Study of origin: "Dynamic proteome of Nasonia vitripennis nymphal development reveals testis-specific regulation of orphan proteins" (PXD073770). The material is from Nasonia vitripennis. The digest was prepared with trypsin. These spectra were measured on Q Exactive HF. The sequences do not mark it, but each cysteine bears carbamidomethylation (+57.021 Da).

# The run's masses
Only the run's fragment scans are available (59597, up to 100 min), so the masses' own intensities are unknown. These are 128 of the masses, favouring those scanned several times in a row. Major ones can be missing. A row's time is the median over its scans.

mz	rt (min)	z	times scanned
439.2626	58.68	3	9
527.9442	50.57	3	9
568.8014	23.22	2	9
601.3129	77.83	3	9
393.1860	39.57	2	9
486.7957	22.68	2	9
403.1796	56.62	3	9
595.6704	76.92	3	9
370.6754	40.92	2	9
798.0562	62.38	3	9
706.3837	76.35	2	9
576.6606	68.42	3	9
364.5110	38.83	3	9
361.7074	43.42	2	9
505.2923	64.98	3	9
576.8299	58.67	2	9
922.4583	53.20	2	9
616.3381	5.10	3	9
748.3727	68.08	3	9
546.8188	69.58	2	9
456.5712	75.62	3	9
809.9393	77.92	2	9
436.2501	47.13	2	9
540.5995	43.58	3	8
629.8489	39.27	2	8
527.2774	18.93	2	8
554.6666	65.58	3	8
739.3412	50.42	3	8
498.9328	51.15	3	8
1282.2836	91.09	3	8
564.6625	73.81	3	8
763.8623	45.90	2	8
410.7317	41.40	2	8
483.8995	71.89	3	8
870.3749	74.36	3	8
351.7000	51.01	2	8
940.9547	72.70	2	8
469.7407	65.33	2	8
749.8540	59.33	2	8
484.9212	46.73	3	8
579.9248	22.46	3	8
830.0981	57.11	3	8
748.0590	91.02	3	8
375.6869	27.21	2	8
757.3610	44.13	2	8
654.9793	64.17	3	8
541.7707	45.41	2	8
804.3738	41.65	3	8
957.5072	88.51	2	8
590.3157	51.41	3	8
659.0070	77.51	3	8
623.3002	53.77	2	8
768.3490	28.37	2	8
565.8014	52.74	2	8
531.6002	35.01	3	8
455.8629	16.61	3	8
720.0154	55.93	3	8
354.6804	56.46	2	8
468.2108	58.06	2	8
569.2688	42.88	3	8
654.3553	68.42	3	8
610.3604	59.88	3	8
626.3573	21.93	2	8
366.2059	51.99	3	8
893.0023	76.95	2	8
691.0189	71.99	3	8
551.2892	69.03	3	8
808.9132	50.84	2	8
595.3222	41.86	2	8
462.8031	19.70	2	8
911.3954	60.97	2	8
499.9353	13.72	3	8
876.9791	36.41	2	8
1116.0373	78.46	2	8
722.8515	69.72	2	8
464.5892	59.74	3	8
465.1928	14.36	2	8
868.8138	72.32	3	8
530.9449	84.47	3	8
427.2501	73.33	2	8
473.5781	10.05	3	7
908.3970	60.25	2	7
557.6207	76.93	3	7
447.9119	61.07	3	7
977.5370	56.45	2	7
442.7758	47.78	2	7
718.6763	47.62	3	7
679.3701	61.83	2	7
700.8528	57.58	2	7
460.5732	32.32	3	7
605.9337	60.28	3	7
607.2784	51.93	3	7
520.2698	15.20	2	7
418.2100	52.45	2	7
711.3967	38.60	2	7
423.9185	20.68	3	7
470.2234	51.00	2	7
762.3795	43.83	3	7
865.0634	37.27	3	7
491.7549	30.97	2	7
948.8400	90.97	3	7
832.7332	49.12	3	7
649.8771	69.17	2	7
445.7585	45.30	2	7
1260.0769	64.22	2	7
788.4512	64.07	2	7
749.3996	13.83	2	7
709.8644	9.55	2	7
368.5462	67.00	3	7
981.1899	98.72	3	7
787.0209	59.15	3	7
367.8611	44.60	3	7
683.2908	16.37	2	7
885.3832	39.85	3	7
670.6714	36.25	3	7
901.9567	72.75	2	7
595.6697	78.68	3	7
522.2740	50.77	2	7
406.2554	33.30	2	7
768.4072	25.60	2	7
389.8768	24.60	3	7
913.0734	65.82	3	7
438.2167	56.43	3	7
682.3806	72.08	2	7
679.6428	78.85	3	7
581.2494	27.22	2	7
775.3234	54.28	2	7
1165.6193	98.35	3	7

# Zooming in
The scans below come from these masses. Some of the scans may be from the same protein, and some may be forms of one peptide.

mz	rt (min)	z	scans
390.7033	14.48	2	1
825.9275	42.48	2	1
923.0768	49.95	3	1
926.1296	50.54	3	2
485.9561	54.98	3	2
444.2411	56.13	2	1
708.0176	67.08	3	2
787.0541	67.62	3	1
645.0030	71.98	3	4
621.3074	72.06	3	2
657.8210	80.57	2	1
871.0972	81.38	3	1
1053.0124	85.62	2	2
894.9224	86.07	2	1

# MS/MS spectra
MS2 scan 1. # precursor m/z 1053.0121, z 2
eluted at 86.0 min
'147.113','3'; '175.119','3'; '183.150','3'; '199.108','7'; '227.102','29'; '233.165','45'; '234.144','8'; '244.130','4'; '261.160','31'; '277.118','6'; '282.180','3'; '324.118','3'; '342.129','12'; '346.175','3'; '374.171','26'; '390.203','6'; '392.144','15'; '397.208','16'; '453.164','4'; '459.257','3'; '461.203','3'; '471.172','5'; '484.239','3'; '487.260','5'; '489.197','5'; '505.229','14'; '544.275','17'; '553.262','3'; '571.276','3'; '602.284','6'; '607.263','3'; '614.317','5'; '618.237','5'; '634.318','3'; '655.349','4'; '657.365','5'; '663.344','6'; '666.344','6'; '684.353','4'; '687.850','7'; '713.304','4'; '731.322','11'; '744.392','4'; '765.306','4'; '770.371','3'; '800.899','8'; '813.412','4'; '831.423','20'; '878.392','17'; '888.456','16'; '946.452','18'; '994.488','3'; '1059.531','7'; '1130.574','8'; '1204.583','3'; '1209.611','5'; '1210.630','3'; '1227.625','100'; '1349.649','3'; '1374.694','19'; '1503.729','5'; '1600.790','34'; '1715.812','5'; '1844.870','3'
Call: LFEDPEFPAIDSSIFYSK - near certain
Identified fragments: 1227.625 y11+; 233.165 a2+; 1600.790 y14+; 261.160 b2+; 227.102 internal-PE; 374.171 internal-PEF; 831.423 y7+; 1374.694 y12+; 946.452 y8+; 878.392 b7+; 544.275 y4+; 397.208 y3+; 392.144 internal-FED; 505.229 b4+; 342.129 internal-EDP; 731.322 b6+; 1130.574 y10+; 234.144 y2+; 800.899 y14++; 1059.531 y9+; 687.850 y12++; 199.108 internal-PE-CO; 277.118 internal-FE; 390.203 b3+; 602.284 b5+; 489.197 internal-FEDP; 1503.729 y13+; 614.317 y11++; 657.365 y5+; 1715.812 y15+; 471.172 internal-EDPE; 1209.611 y11-H2O+; 813.412 y7-H2O+; 744.392 y6+; 655.349 internal-PEFPAI; 571.276 internal-PAIDSS; 282.180 internal-PAI; 324.118 internal-EDP-H2O; 147.113 y1+; 484.239 internal-PAIDS; 1844.870 y16+

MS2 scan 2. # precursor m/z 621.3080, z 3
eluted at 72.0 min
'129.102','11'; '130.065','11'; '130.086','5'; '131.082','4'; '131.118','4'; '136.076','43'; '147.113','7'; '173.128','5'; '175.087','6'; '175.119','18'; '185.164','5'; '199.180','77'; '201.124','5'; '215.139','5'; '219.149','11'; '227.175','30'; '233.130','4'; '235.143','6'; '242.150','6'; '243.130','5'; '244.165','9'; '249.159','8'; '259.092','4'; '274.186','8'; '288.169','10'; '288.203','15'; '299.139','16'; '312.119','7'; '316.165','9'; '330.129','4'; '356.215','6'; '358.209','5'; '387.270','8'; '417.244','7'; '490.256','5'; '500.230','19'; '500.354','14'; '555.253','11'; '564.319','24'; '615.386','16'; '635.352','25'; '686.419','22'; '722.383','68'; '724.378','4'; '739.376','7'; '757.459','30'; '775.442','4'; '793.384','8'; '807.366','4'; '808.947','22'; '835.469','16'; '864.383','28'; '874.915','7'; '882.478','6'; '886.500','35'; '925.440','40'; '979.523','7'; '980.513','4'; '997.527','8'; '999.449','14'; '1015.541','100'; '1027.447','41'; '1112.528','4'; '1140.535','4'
Call: LYDRDGSGYLSAFELR - near certain
Identified fragments: 722.383 y6+; 136.076 Y immonium; 1027.447 b9+; 864.383 b8+; 635.352 y5+; 564.319 y4+; 175.119 y1+; 835.469 y7+; 288.203 y2+; 999.449 a9+; 793.384 y14++; 249.159 a2+; 417.244 y3+; 874.915 y15++; 980.513 y8-H2O+; 1140.535 b10+; 807.366 b7+
Apparently also in the isolation window: LIEEAADLIVR [z=2] - 227.175 b2+; 274.186 y2+; 356.215 b3+; 387.270 y3+; 500.354 y4+; 615.386 y5+; 686.419 y6+; 757.459 y7+; 886.500 y8+; 1015.541 y9+

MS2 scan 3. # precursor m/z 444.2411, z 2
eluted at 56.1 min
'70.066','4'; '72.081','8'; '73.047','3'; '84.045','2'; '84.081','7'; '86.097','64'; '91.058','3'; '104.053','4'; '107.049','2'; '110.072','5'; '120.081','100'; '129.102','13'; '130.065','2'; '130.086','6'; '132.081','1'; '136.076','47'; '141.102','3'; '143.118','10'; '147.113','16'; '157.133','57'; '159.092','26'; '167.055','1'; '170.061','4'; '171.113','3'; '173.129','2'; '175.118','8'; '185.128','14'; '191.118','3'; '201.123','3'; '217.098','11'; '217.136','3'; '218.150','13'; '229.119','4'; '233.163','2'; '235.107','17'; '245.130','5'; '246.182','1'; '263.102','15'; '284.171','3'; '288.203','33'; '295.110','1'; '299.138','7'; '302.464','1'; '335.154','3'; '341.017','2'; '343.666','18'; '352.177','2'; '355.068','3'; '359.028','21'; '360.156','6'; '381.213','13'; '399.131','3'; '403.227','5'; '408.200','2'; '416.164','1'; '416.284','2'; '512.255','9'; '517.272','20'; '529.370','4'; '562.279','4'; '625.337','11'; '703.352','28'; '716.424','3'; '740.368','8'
Call: ALWNDIR - near certain
Identified fragments: 86.097 L/I immonium; 157.133 a2+; 288.203 y2+; 703.352 y5+; 159.092 W immonium; 517.272 y4+; 343.666 y5-NH3++; 185.128 b2+; 175.118 y1+; 403.227 y3+; 352.177 y5++

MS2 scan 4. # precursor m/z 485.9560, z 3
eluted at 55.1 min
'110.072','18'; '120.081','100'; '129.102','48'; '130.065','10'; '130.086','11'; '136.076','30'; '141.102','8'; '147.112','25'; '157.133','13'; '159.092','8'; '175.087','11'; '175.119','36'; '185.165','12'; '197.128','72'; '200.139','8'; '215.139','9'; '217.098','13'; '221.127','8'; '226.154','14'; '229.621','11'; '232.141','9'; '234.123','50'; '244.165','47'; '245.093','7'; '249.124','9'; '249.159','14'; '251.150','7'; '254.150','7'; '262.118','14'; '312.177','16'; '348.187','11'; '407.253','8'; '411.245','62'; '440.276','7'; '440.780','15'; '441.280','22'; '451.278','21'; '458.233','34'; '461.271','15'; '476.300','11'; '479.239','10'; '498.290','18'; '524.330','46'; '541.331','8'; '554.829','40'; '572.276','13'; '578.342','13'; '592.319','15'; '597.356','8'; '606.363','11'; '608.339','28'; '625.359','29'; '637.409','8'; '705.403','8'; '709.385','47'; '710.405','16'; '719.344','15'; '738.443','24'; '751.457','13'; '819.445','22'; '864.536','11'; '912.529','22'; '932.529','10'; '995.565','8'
Call: LNNHILNILVHR - near certain
Identified fragments: 411.245 y3+; 524.330 y4+; 175.119 y1+; 819.445 b7+; 110.072 H immonium; 312.177 y2+; 592.319 b5+; 751.457 y6+; 864.536 y7+; 932.529 b8+; 479.239 b4+; 637.409 y5+; 705.403 b6+; 200.139 a2+
Apparently also in the isolation window: NFTFLNSK [z=2] - 147.112 y1+; 262.118 b2+; 348.187 y3+; 461.271 y4+; 608.339 y5+; 709.385 y6+

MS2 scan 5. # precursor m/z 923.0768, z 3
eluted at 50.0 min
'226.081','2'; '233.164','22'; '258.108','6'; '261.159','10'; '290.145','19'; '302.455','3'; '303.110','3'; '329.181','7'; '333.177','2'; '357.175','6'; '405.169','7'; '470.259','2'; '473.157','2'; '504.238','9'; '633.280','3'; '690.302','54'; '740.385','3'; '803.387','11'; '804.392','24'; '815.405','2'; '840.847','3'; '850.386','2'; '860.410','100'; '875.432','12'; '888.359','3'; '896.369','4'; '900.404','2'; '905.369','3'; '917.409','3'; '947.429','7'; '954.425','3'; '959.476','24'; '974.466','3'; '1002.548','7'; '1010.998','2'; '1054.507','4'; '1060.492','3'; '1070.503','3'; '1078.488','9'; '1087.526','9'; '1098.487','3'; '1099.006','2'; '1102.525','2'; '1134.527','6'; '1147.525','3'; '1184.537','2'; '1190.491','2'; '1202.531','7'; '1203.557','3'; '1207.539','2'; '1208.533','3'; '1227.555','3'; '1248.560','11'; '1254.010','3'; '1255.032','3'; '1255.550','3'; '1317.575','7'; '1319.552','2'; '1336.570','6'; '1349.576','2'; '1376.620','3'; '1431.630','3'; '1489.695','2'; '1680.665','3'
Call: IFSENKNNMEENDDQVGIGEVDDR - near certain
Identified fragments: 860.410 y8+; 690.302 y6+; 959.476 y9+; 233.164 a2+; 290.145 y2+; 803.387 y7+; 261.159 b2+; 504.238 y4+; 1087.526 y10+; 1078.488 b9+; 405.169 y3+; 1317.575 y12+; 1336.570 b11+; 896.369 b15-NH3++; 840.847 b14++; 633.280 y5+; 1254.010 y22++; 1208.533 b10+ iso1; 1070.503 y10-NH3+; 1431.630 y13+; 917.409 prec-NH3+++; 1060.492 b9-H2O+; 1680.665 b14+; 1207.539 b10+; 815.405 b7-H2O+; 1319.552 b11-NH3+; 1184.537 y11-H2O+; 473.157 internal-NDDQ
Apparently also in the isolation window: AADVLQNCVAPM[+15.9949]VQDAK [z=2] - 258.108 b3+; 333.177 y3+; 357.175 b4+; 470.259 b5+; 804.392 y7+; 1134.527 y10+; 1248.560 y11+; 1376.620 y12+

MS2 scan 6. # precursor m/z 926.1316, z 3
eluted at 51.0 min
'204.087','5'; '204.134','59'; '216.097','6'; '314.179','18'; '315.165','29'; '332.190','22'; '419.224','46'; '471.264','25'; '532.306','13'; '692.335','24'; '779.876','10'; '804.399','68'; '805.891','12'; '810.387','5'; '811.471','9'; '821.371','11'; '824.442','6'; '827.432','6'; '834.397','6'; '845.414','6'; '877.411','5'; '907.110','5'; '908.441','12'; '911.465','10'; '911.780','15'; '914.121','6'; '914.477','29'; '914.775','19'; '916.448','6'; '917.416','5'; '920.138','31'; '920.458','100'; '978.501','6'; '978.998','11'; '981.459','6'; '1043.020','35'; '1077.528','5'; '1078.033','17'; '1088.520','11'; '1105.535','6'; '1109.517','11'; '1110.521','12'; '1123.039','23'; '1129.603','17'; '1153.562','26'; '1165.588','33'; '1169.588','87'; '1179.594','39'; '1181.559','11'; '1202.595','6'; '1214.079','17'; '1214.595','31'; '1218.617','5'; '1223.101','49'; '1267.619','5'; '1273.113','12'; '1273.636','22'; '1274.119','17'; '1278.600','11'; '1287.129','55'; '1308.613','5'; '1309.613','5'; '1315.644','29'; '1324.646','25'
Call: GSGIRPTGTVQDFNQLRQECLSQGK - near certain
Identified fragments: 920.458 prec-NH3+++; 1169.588 b12+; 804.399 y13++; 204.134 y2+; 1287.129 b23++; 1223.101 b22++; 419.224 y4+; 1179.594 b21++; 1043.020 b19++; 1214.595 b22-NH3++; 920.138 prec-H2O+++; 1315.644 b24++; 914.477 b17++; 315.165 b4+; 1153.562 y20++; 471.264 b5+; 692.335 y6+; 1123.039 b20++; 332.190 y3+; 314.179 y3-H2O+; 1214.079 b22-H2O++; 532.306 y5+; 821.371 y7+; 978.998 b18++ iso1; 1088.520 y9-NH3+; 1278.600 b23-NH3++; 779.876 b15++; 1105.535 y9+; 216.097 internal-SQ; 827.432 b9+; 978.501 b18++; 1218.617 y10+; 917.416 y15-NH3++

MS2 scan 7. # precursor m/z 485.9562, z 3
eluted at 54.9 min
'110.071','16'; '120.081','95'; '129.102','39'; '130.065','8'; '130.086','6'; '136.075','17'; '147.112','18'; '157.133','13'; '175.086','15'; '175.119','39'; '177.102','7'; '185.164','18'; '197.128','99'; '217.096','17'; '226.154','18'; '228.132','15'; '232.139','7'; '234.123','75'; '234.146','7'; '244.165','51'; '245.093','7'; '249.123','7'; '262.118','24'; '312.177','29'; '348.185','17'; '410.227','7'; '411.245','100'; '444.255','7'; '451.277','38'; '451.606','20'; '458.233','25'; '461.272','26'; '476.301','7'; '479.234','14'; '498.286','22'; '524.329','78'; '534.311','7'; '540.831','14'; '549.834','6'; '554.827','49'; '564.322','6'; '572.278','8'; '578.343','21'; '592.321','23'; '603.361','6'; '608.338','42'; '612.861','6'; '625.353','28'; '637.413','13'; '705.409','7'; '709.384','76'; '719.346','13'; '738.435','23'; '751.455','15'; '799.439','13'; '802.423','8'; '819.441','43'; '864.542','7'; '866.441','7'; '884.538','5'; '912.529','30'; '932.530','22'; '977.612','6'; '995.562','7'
Same precursor as scan 4 and at about the same time. Shared peaks include that scan's b8+, y1+, y2+, y3+, y4+, y5+, y6+ and y7+.
Call: LNNHILNILVHR - near certain
Identified fragments: 411.245 y3+; 524.329 y4+; 819.441 b7+; 175.119 y1+; 312.177 y2+; 592.321 b5+; 932.530 b8+; 110.071 H immonium; 228.132 b2+; 751.455 y6+; 479.234 b4+; 637.413 y5+; 802.423 b7-NH3+; 410.227 b7++; 864.542 y7+; 705.409 b6+; 564.322 a5+
Apparently also in the isolation window: NFTFLNSK [z=2] - 147.112 y1+; 234.146 y2+; 262.118 b2+; 348.185 y3+; 461.272 y4+; 608.338 y5+; 709.384 y6+

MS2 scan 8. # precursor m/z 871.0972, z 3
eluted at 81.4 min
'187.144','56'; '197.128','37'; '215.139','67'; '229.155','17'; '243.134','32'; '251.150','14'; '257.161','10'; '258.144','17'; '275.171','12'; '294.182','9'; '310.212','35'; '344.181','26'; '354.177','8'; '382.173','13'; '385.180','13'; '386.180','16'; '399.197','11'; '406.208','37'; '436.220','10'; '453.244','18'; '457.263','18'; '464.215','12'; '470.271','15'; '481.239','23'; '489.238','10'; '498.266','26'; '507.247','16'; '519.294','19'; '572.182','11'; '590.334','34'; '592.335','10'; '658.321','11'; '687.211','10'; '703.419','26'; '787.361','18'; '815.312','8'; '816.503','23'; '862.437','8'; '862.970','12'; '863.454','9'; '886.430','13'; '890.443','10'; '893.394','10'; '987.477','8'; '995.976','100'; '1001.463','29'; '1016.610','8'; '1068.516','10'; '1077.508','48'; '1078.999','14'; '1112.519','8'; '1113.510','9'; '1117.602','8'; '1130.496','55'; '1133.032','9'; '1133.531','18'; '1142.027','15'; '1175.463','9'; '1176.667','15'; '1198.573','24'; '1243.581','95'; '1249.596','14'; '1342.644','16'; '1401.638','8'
Call: ITLEYPDEDDDKCTVIIALMQK via the M+1 peak - near certain
Identified fragments: 995.976 y17++; 215.139 b2+; 187.144 a2+; 1077.508 y18++; 197.128 b2-H2O+; 406.208 y3+; 310.212 b3-H2O+; 590.334 y5+; 243.134 internal-LE; 703.419 y6+; 344.181 internal-TLE; 1198.573 y20++; 816.503 y7+; 519.294 y4+; 1133.531 y19-NH3++; 457.263 b4+; 258.144 y2-NH3+; 507.247 internal-TLEY; 1142.027 y19++; 275.171 y2+; 572.182 internal-PDEDD; 1068.516 y18-H2O++; 687.211 internal-PDEDDD; 257.161 y2-H2O+; 1133.032 y19-H2O++; 987.477 y17-NH3++; 1016.610 y9+

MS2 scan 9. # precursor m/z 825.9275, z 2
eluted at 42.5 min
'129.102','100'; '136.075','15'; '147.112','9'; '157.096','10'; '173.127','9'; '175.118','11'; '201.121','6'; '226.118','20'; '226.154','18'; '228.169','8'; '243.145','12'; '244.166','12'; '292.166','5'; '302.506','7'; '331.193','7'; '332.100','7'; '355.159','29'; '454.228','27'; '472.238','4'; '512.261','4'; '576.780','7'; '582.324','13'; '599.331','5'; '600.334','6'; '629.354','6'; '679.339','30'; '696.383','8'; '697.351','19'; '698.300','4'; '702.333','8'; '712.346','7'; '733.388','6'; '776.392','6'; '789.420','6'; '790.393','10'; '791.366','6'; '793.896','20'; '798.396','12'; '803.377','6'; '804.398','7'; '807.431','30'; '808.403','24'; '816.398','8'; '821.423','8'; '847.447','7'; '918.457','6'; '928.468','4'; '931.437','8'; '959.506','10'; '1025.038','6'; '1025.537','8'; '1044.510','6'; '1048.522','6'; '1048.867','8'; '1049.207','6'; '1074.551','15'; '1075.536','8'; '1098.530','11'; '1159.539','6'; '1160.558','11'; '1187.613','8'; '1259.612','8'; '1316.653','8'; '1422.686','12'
Call: VKYVDIQTPNQMGR via the M+2 peak - very likely
Identified fragments: 136.075 Y immonium; 175.118 y1+; 931.437 y8+; 702.333 y6+; 816.398 prec-NH3++; 228.169 b2+; 1044.510 y9+; 1159.539 y10+; 803.377 y7+

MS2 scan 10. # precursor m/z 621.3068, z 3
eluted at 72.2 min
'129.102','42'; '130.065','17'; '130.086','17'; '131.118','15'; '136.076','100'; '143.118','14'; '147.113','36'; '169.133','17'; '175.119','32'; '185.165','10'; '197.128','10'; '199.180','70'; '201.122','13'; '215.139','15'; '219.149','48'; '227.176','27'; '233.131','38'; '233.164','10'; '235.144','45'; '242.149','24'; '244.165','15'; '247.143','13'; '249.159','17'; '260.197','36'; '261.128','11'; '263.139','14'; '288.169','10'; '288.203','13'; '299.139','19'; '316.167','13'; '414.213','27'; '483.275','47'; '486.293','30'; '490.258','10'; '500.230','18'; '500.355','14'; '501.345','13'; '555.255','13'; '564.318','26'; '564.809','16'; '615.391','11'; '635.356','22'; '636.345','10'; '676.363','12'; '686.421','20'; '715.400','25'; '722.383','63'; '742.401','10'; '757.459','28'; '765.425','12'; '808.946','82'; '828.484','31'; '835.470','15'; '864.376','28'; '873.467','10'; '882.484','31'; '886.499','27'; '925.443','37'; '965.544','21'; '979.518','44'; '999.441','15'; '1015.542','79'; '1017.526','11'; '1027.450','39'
Same precursor as scan 2 and at about the same time. Recurring here: scan 2's b8+, b9+, y1+, y2+, y4+, y5+, y6+ and y7+.
Call: LYDRDGSGYLSAFELR - very likely
Identified fragments: 136.076 Y immonium; 722.383 y6+; 1027.450 b9+; 175.119 y1+; 864.376 b8+; 564.318 y4+; 635.356 y5+; 249.159 a2+; 835.470 y7+; 288.203 y2+
Apparently also in the isolation window: LIEEAADLIVR [z=2] - 227.176 b2+; 500.355 y4+; 686.421 y6+; 757.459 y7+; 886.499 y8+; 1015.542 y9+

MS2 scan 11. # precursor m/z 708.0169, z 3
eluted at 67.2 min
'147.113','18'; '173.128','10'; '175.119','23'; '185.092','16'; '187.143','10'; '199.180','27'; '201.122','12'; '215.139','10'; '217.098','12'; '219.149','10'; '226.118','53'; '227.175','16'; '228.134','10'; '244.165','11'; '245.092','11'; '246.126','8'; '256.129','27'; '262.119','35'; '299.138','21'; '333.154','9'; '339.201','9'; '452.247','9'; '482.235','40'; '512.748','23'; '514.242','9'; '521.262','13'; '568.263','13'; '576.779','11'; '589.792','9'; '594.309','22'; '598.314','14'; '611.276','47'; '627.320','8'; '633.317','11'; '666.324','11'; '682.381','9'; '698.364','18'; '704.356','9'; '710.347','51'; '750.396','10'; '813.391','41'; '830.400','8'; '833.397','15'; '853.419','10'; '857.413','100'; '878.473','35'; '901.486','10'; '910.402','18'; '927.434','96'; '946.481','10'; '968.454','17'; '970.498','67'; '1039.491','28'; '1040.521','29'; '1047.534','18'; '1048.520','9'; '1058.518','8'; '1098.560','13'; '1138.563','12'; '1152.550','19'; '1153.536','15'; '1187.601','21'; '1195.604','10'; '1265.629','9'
Call: RPMEIADNPQLFVEGYSR - near certain
Identified fragments: 857.413 y7+; 927.434 b8+; 970.498 y8+; 226.118 internal-PQ; 710.347 y6+; 611.276 y5+; 813.391 b7+; 482.235 y4+; 175.119 y1+; 512.748 b9++; 1152.550 b10+; 910.402 b8-NH3+; 698.364 b6+; 598.314 y10++; 1098.560 y9+; 568.263 b10-NH3++; 576.779 b10++; 633.317 b11++; 1195.604 y10+; 339.201 internal-PQL; 514.242 b4+; 589.792 y10-NH3++; 1265.629 b11+; 627.320 b5+

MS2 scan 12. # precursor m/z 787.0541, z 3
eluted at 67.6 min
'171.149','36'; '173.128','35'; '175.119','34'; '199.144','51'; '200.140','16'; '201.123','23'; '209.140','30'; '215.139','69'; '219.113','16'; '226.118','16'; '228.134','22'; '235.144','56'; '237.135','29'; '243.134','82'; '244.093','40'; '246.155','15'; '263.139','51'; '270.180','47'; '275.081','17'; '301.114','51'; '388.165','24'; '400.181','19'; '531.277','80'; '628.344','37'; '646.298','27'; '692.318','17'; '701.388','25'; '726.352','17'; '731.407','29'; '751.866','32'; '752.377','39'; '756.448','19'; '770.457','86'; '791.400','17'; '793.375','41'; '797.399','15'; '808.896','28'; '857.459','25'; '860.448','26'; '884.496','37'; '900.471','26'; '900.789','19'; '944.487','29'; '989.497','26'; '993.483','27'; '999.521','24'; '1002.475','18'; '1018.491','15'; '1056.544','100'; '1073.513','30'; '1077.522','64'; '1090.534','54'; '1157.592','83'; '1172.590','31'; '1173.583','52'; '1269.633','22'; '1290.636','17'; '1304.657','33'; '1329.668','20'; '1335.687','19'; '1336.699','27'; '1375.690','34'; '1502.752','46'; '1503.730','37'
Call: LEICNLNPDSLTEDDLNAGKK - very likely
Identified fragments: 243.134 b2+; 215.139 a2+; 1090.534 y10+; 1502.752 y14+; 751.866 y14++; 1073.513 y10-NH3+; 808.896 y15++; 993.483 y18-H2O++; 989.497 y9+; 860.448 y8+; 388.165 internal-ICN; 1269.633 b11+; 1002.475 y18++; 1290.636 y12+; 726.352 b6-NH3+
Apparently also in the isolation window: VVAFTGDNPGSLAGLR [z=2] - 175.119 y1+; 199.144 b2+; 270.180 b3+; 770.457 y8+; 884.496 y9+; 999.521 y10+; 1056.544 y11+; 1157.592 y12+; 1304.657 y13+

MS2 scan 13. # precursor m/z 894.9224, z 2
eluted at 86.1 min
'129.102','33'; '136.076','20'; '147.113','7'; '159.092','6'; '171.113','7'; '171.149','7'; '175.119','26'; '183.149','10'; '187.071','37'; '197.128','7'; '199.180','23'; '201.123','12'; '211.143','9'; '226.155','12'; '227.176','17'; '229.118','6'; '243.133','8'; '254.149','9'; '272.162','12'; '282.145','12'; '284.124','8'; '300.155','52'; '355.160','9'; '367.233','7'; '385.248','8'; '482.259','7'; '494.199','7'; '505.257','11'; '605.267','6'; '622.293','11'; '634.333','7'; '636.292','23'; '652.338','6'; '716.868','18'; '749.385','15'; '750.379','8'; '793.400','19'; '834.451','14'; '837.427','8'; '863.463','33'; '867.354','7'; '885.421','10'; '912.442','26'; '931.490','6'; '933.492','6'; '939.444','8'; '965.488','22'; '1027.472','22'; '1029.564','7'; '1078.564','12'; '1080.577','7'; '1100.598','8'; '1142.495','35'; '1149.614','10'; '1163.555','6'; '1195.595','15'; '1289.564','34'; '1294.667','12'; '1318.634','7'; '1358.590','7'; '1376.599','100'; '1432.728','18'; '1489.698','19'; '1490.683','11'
Call: EGLISFDDYIMCAVR - near certain
Identified fragments: 1376.599 y11+; 300.155 b3+; 187.071 b2+; 1142.495 y9+; 1289.564 y10+; 175.119 y1+; 912.442 y7+; 636.292 y5+; 1027.472 y8+; 136.076 Y immonium; 749.385 y6+; 201.123 internal-IS; 272.162 a3+; 282.145 b3-H2O+; 505.257 y4+; 171.113 internal-GL; 1358.590 y11-H2O+; 482.259 b5-H2O+
Apparently also in the isolation window: LLEPGEALMSLTNFPR [z=2] - 227.176 b2+; 634.333 y5+; 834.451 y7+; 965.488 y8+; 1149.614 y10+; 1432.728 y13+

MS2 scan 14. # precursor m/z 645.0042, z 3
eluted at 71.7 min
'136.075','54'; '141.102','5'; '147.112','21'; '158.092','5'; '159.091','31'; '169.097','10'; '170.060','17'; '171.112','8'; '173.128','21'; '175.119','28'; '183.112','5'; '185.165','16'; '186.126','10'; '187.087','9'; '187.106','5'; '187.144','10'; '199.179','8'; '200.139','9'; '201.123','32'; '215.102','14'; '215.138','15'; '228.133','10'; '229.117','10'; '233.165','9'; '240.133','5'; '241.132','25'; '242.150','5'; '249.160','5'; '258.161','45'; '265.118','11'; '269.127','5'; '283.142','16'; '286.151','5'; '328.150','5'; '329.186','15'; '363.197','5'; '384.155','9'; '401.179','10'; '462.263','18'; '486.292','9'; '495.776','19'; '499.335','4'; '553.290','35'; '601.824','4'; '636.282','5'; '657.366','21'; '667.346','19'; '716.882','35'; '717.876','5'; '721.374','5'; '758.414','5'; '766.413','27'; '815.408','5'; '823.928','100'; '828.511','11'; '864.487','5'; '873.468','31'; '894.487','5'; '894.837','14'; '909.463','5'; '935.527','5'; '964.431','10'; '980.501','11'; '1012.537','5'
Call: WVDVVIDDRLPTYQGR via the M+1 peak - near certain
Identified fragments: 823.928 y14++; 136.075 Y immonium; 258.161 a2+; 553.290 y9++; 716.882 y12++; 201.123 internal-ID-CO; 873.468 y15++; 159.091 W immonium; 175.119 y1+; 766.413 y13++; 667.346 y11++; 495.776 y8++; 215.102 internal-VD; 265.118 internal-TY; 229.117 internal-ID; 401.179 b3+; 286.151 b2+; 158.092 y1-NH3+; 815.408 y14-NH3++; 187.106 internal-VD-CO

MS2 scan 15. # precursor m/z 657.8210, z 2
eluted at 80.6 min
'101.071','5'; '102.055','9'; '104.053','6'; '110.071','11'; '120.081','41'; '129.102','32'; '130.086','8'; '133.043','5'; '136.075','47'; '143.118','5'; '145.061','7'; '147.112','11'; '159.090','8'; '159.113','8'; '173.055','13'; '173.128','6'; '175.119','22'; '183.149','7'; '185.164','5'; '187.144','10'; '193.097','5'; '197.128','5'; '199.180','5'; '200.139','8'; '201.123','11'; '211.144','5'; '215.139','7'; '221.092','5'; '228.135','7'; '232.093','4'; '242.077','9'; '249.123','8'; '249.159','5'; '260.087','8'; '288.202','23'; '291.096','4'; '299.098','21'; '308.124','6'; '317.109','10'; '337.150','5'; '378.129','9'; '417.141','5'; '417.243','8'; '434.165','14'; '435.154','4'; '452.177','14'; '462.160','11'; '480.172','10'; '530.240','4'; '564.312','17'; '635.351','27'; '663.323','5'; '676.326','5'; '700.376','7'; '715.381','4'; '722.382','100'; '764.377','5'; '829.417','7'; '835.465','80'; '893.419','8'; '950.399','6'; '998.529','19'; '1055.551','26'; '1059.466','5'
Relative to scan 10, the neutral mass is about 547.27 Da lighter. Recurring here: that scan's y1+, y2+, y4+, y5+, y6+ and y7+. Shifted by that mass: that scan's b8+ to 317.109 (b4+ here), b9+ to 480.172 (b5+ here).
Call: DGSGYLSAFELR - near certain
Identified fragments: 722.382 y6+; 835.465 y7+; 136.075 Y immonium; 120.081 F immonium; 635.351 y5+; 1055.551 y9+; 288.202 y2+; 175.119 y1+; 299.098 b4-H2O+; 998.529 y8+; 564.312 y4+; 452.177 a5+; 173.055 b2+; 462.160 b5-H2O+; 201.123 internal-LS; 480.172 b5+; 317.109 b4+; 242.077 b3-H2O+; 102.055 E immonium; 260.087 b3+; 417.243 y3+; 145.061 a2+; 173.128 internal-LS-CO; 308.124 internal-SGY; 193.097 internal-GY-CO; 221.092 internal-GY; 232.093 a3+

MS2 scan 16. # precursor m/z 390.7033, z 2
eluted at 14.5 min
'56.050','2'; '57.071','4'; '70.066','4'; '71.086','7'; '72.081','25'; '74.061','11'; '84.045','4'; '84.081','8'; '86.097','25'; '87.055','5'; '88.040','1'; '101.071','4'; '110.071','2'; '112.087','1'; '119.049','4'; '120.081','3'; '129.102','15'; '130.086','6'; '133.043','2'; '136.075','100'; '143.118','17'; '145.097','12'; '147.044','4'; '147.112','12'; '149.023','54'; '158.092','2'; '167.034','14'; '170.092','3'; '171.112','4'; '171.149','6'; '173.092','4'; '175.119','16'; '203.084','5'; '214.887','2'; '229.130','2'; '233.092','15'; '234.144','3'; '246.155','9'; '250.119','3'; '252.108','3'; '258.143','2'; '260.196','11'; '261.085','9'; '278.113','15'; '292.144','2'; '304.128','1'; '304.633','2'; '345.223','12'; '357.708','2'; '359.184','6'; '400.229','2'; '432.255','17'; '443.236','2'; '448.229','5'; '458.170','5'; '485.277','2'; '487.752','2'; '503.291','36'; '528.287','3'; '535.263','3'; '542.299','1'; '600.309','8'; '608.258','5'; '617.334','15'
Call: YNASVAR - near certain
Identified fragments: 136.075 Y immonium; 503.291 y5+; 72.081 V immonium; 432.255 y4+; 143.118 internal-VA-CO; 175.119 y1+; 617.334 y6+; 278.113 b2+; 345.223 y3+; 261.085 b2-NH3+; 246.155 y2+; 600.309 y6-NH3+; 87.055 N immonium; 171.112 internal-VA; 250.119 a2+; 229.130 y2-NH3+; 258.143 internal-ASV; 158.092 y1-NH3+; 485.277 y5-H2O+; 112.087 R-NH3 immonium

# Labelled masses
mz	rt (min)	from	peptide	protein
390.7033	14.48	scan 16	YNASVAR	Calpain-A (A0A7M7J1S0)
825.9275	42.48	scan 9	VKYVDIQTPNQMGR via the M+2 peak	Calpain-A (A0A7M7J1S0)
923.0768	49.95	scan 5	IFSENKNNMEENDDQVGIGEVDDR	Calpain-A (A0A7M7J1S0)
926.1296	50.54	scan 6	GSGIRPTGTVQDFNQLRQECLSQGK	Calpain-A (A0A7M7J1S0)
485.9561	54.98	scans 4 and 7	LNNHILNILVHR	Calpain-A (A0A7M7J1S0)
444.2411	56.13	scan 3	ALWNDIR	Calpain-A (A0A7M7J1S0)
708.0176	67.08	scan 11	RPMEIADNPQLFVEGYSR	Calpain-A (A0A7M7J1S0)
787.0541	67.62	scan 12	LEICNLNPDSLTEDDLNAGKK	Calpain-A (A0A7M7J1S0)
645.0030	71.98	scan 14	WVDVVIDDRLPTYQGR via the M+1 peak	Calpain-A (A0A7M7J1S0)
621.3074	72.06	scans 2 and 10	LYDRDGSGYLSAFELR	Calpain-A (A0A7M7J1S0)
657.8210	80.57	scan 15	DGSGYLSAFELR	Calpain-A (A0A7M7J1S0)
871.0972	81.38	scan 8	ITLEYPDEDDDKCTVIIALMQK via the M+1 peak	Calpain-A (A0A7M7J1S0)
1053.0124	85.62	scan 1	LFEDPEFPAIDSSIFYSK	Calpain-A (A0A7M7J1S0)
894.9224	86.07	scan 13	EGLISFDDYIMCAVR	Calpain-A (A0A7M7J1S0)

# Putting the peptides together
- Scans 1, 2, 3, 4, 5, 6, 7, 8, 9, 10, 11, 12, 13, 14, 15 and 16: 14 peptides of Calpain-A (100119123, A0A7M7J1S0). These scans cover residues 77-119, 129-146, 201-216, 320-333, 395-415, 450-471, 510-516, 556-579, 715-721, 729-744, 754-765 and 770-784 of its 817 residues.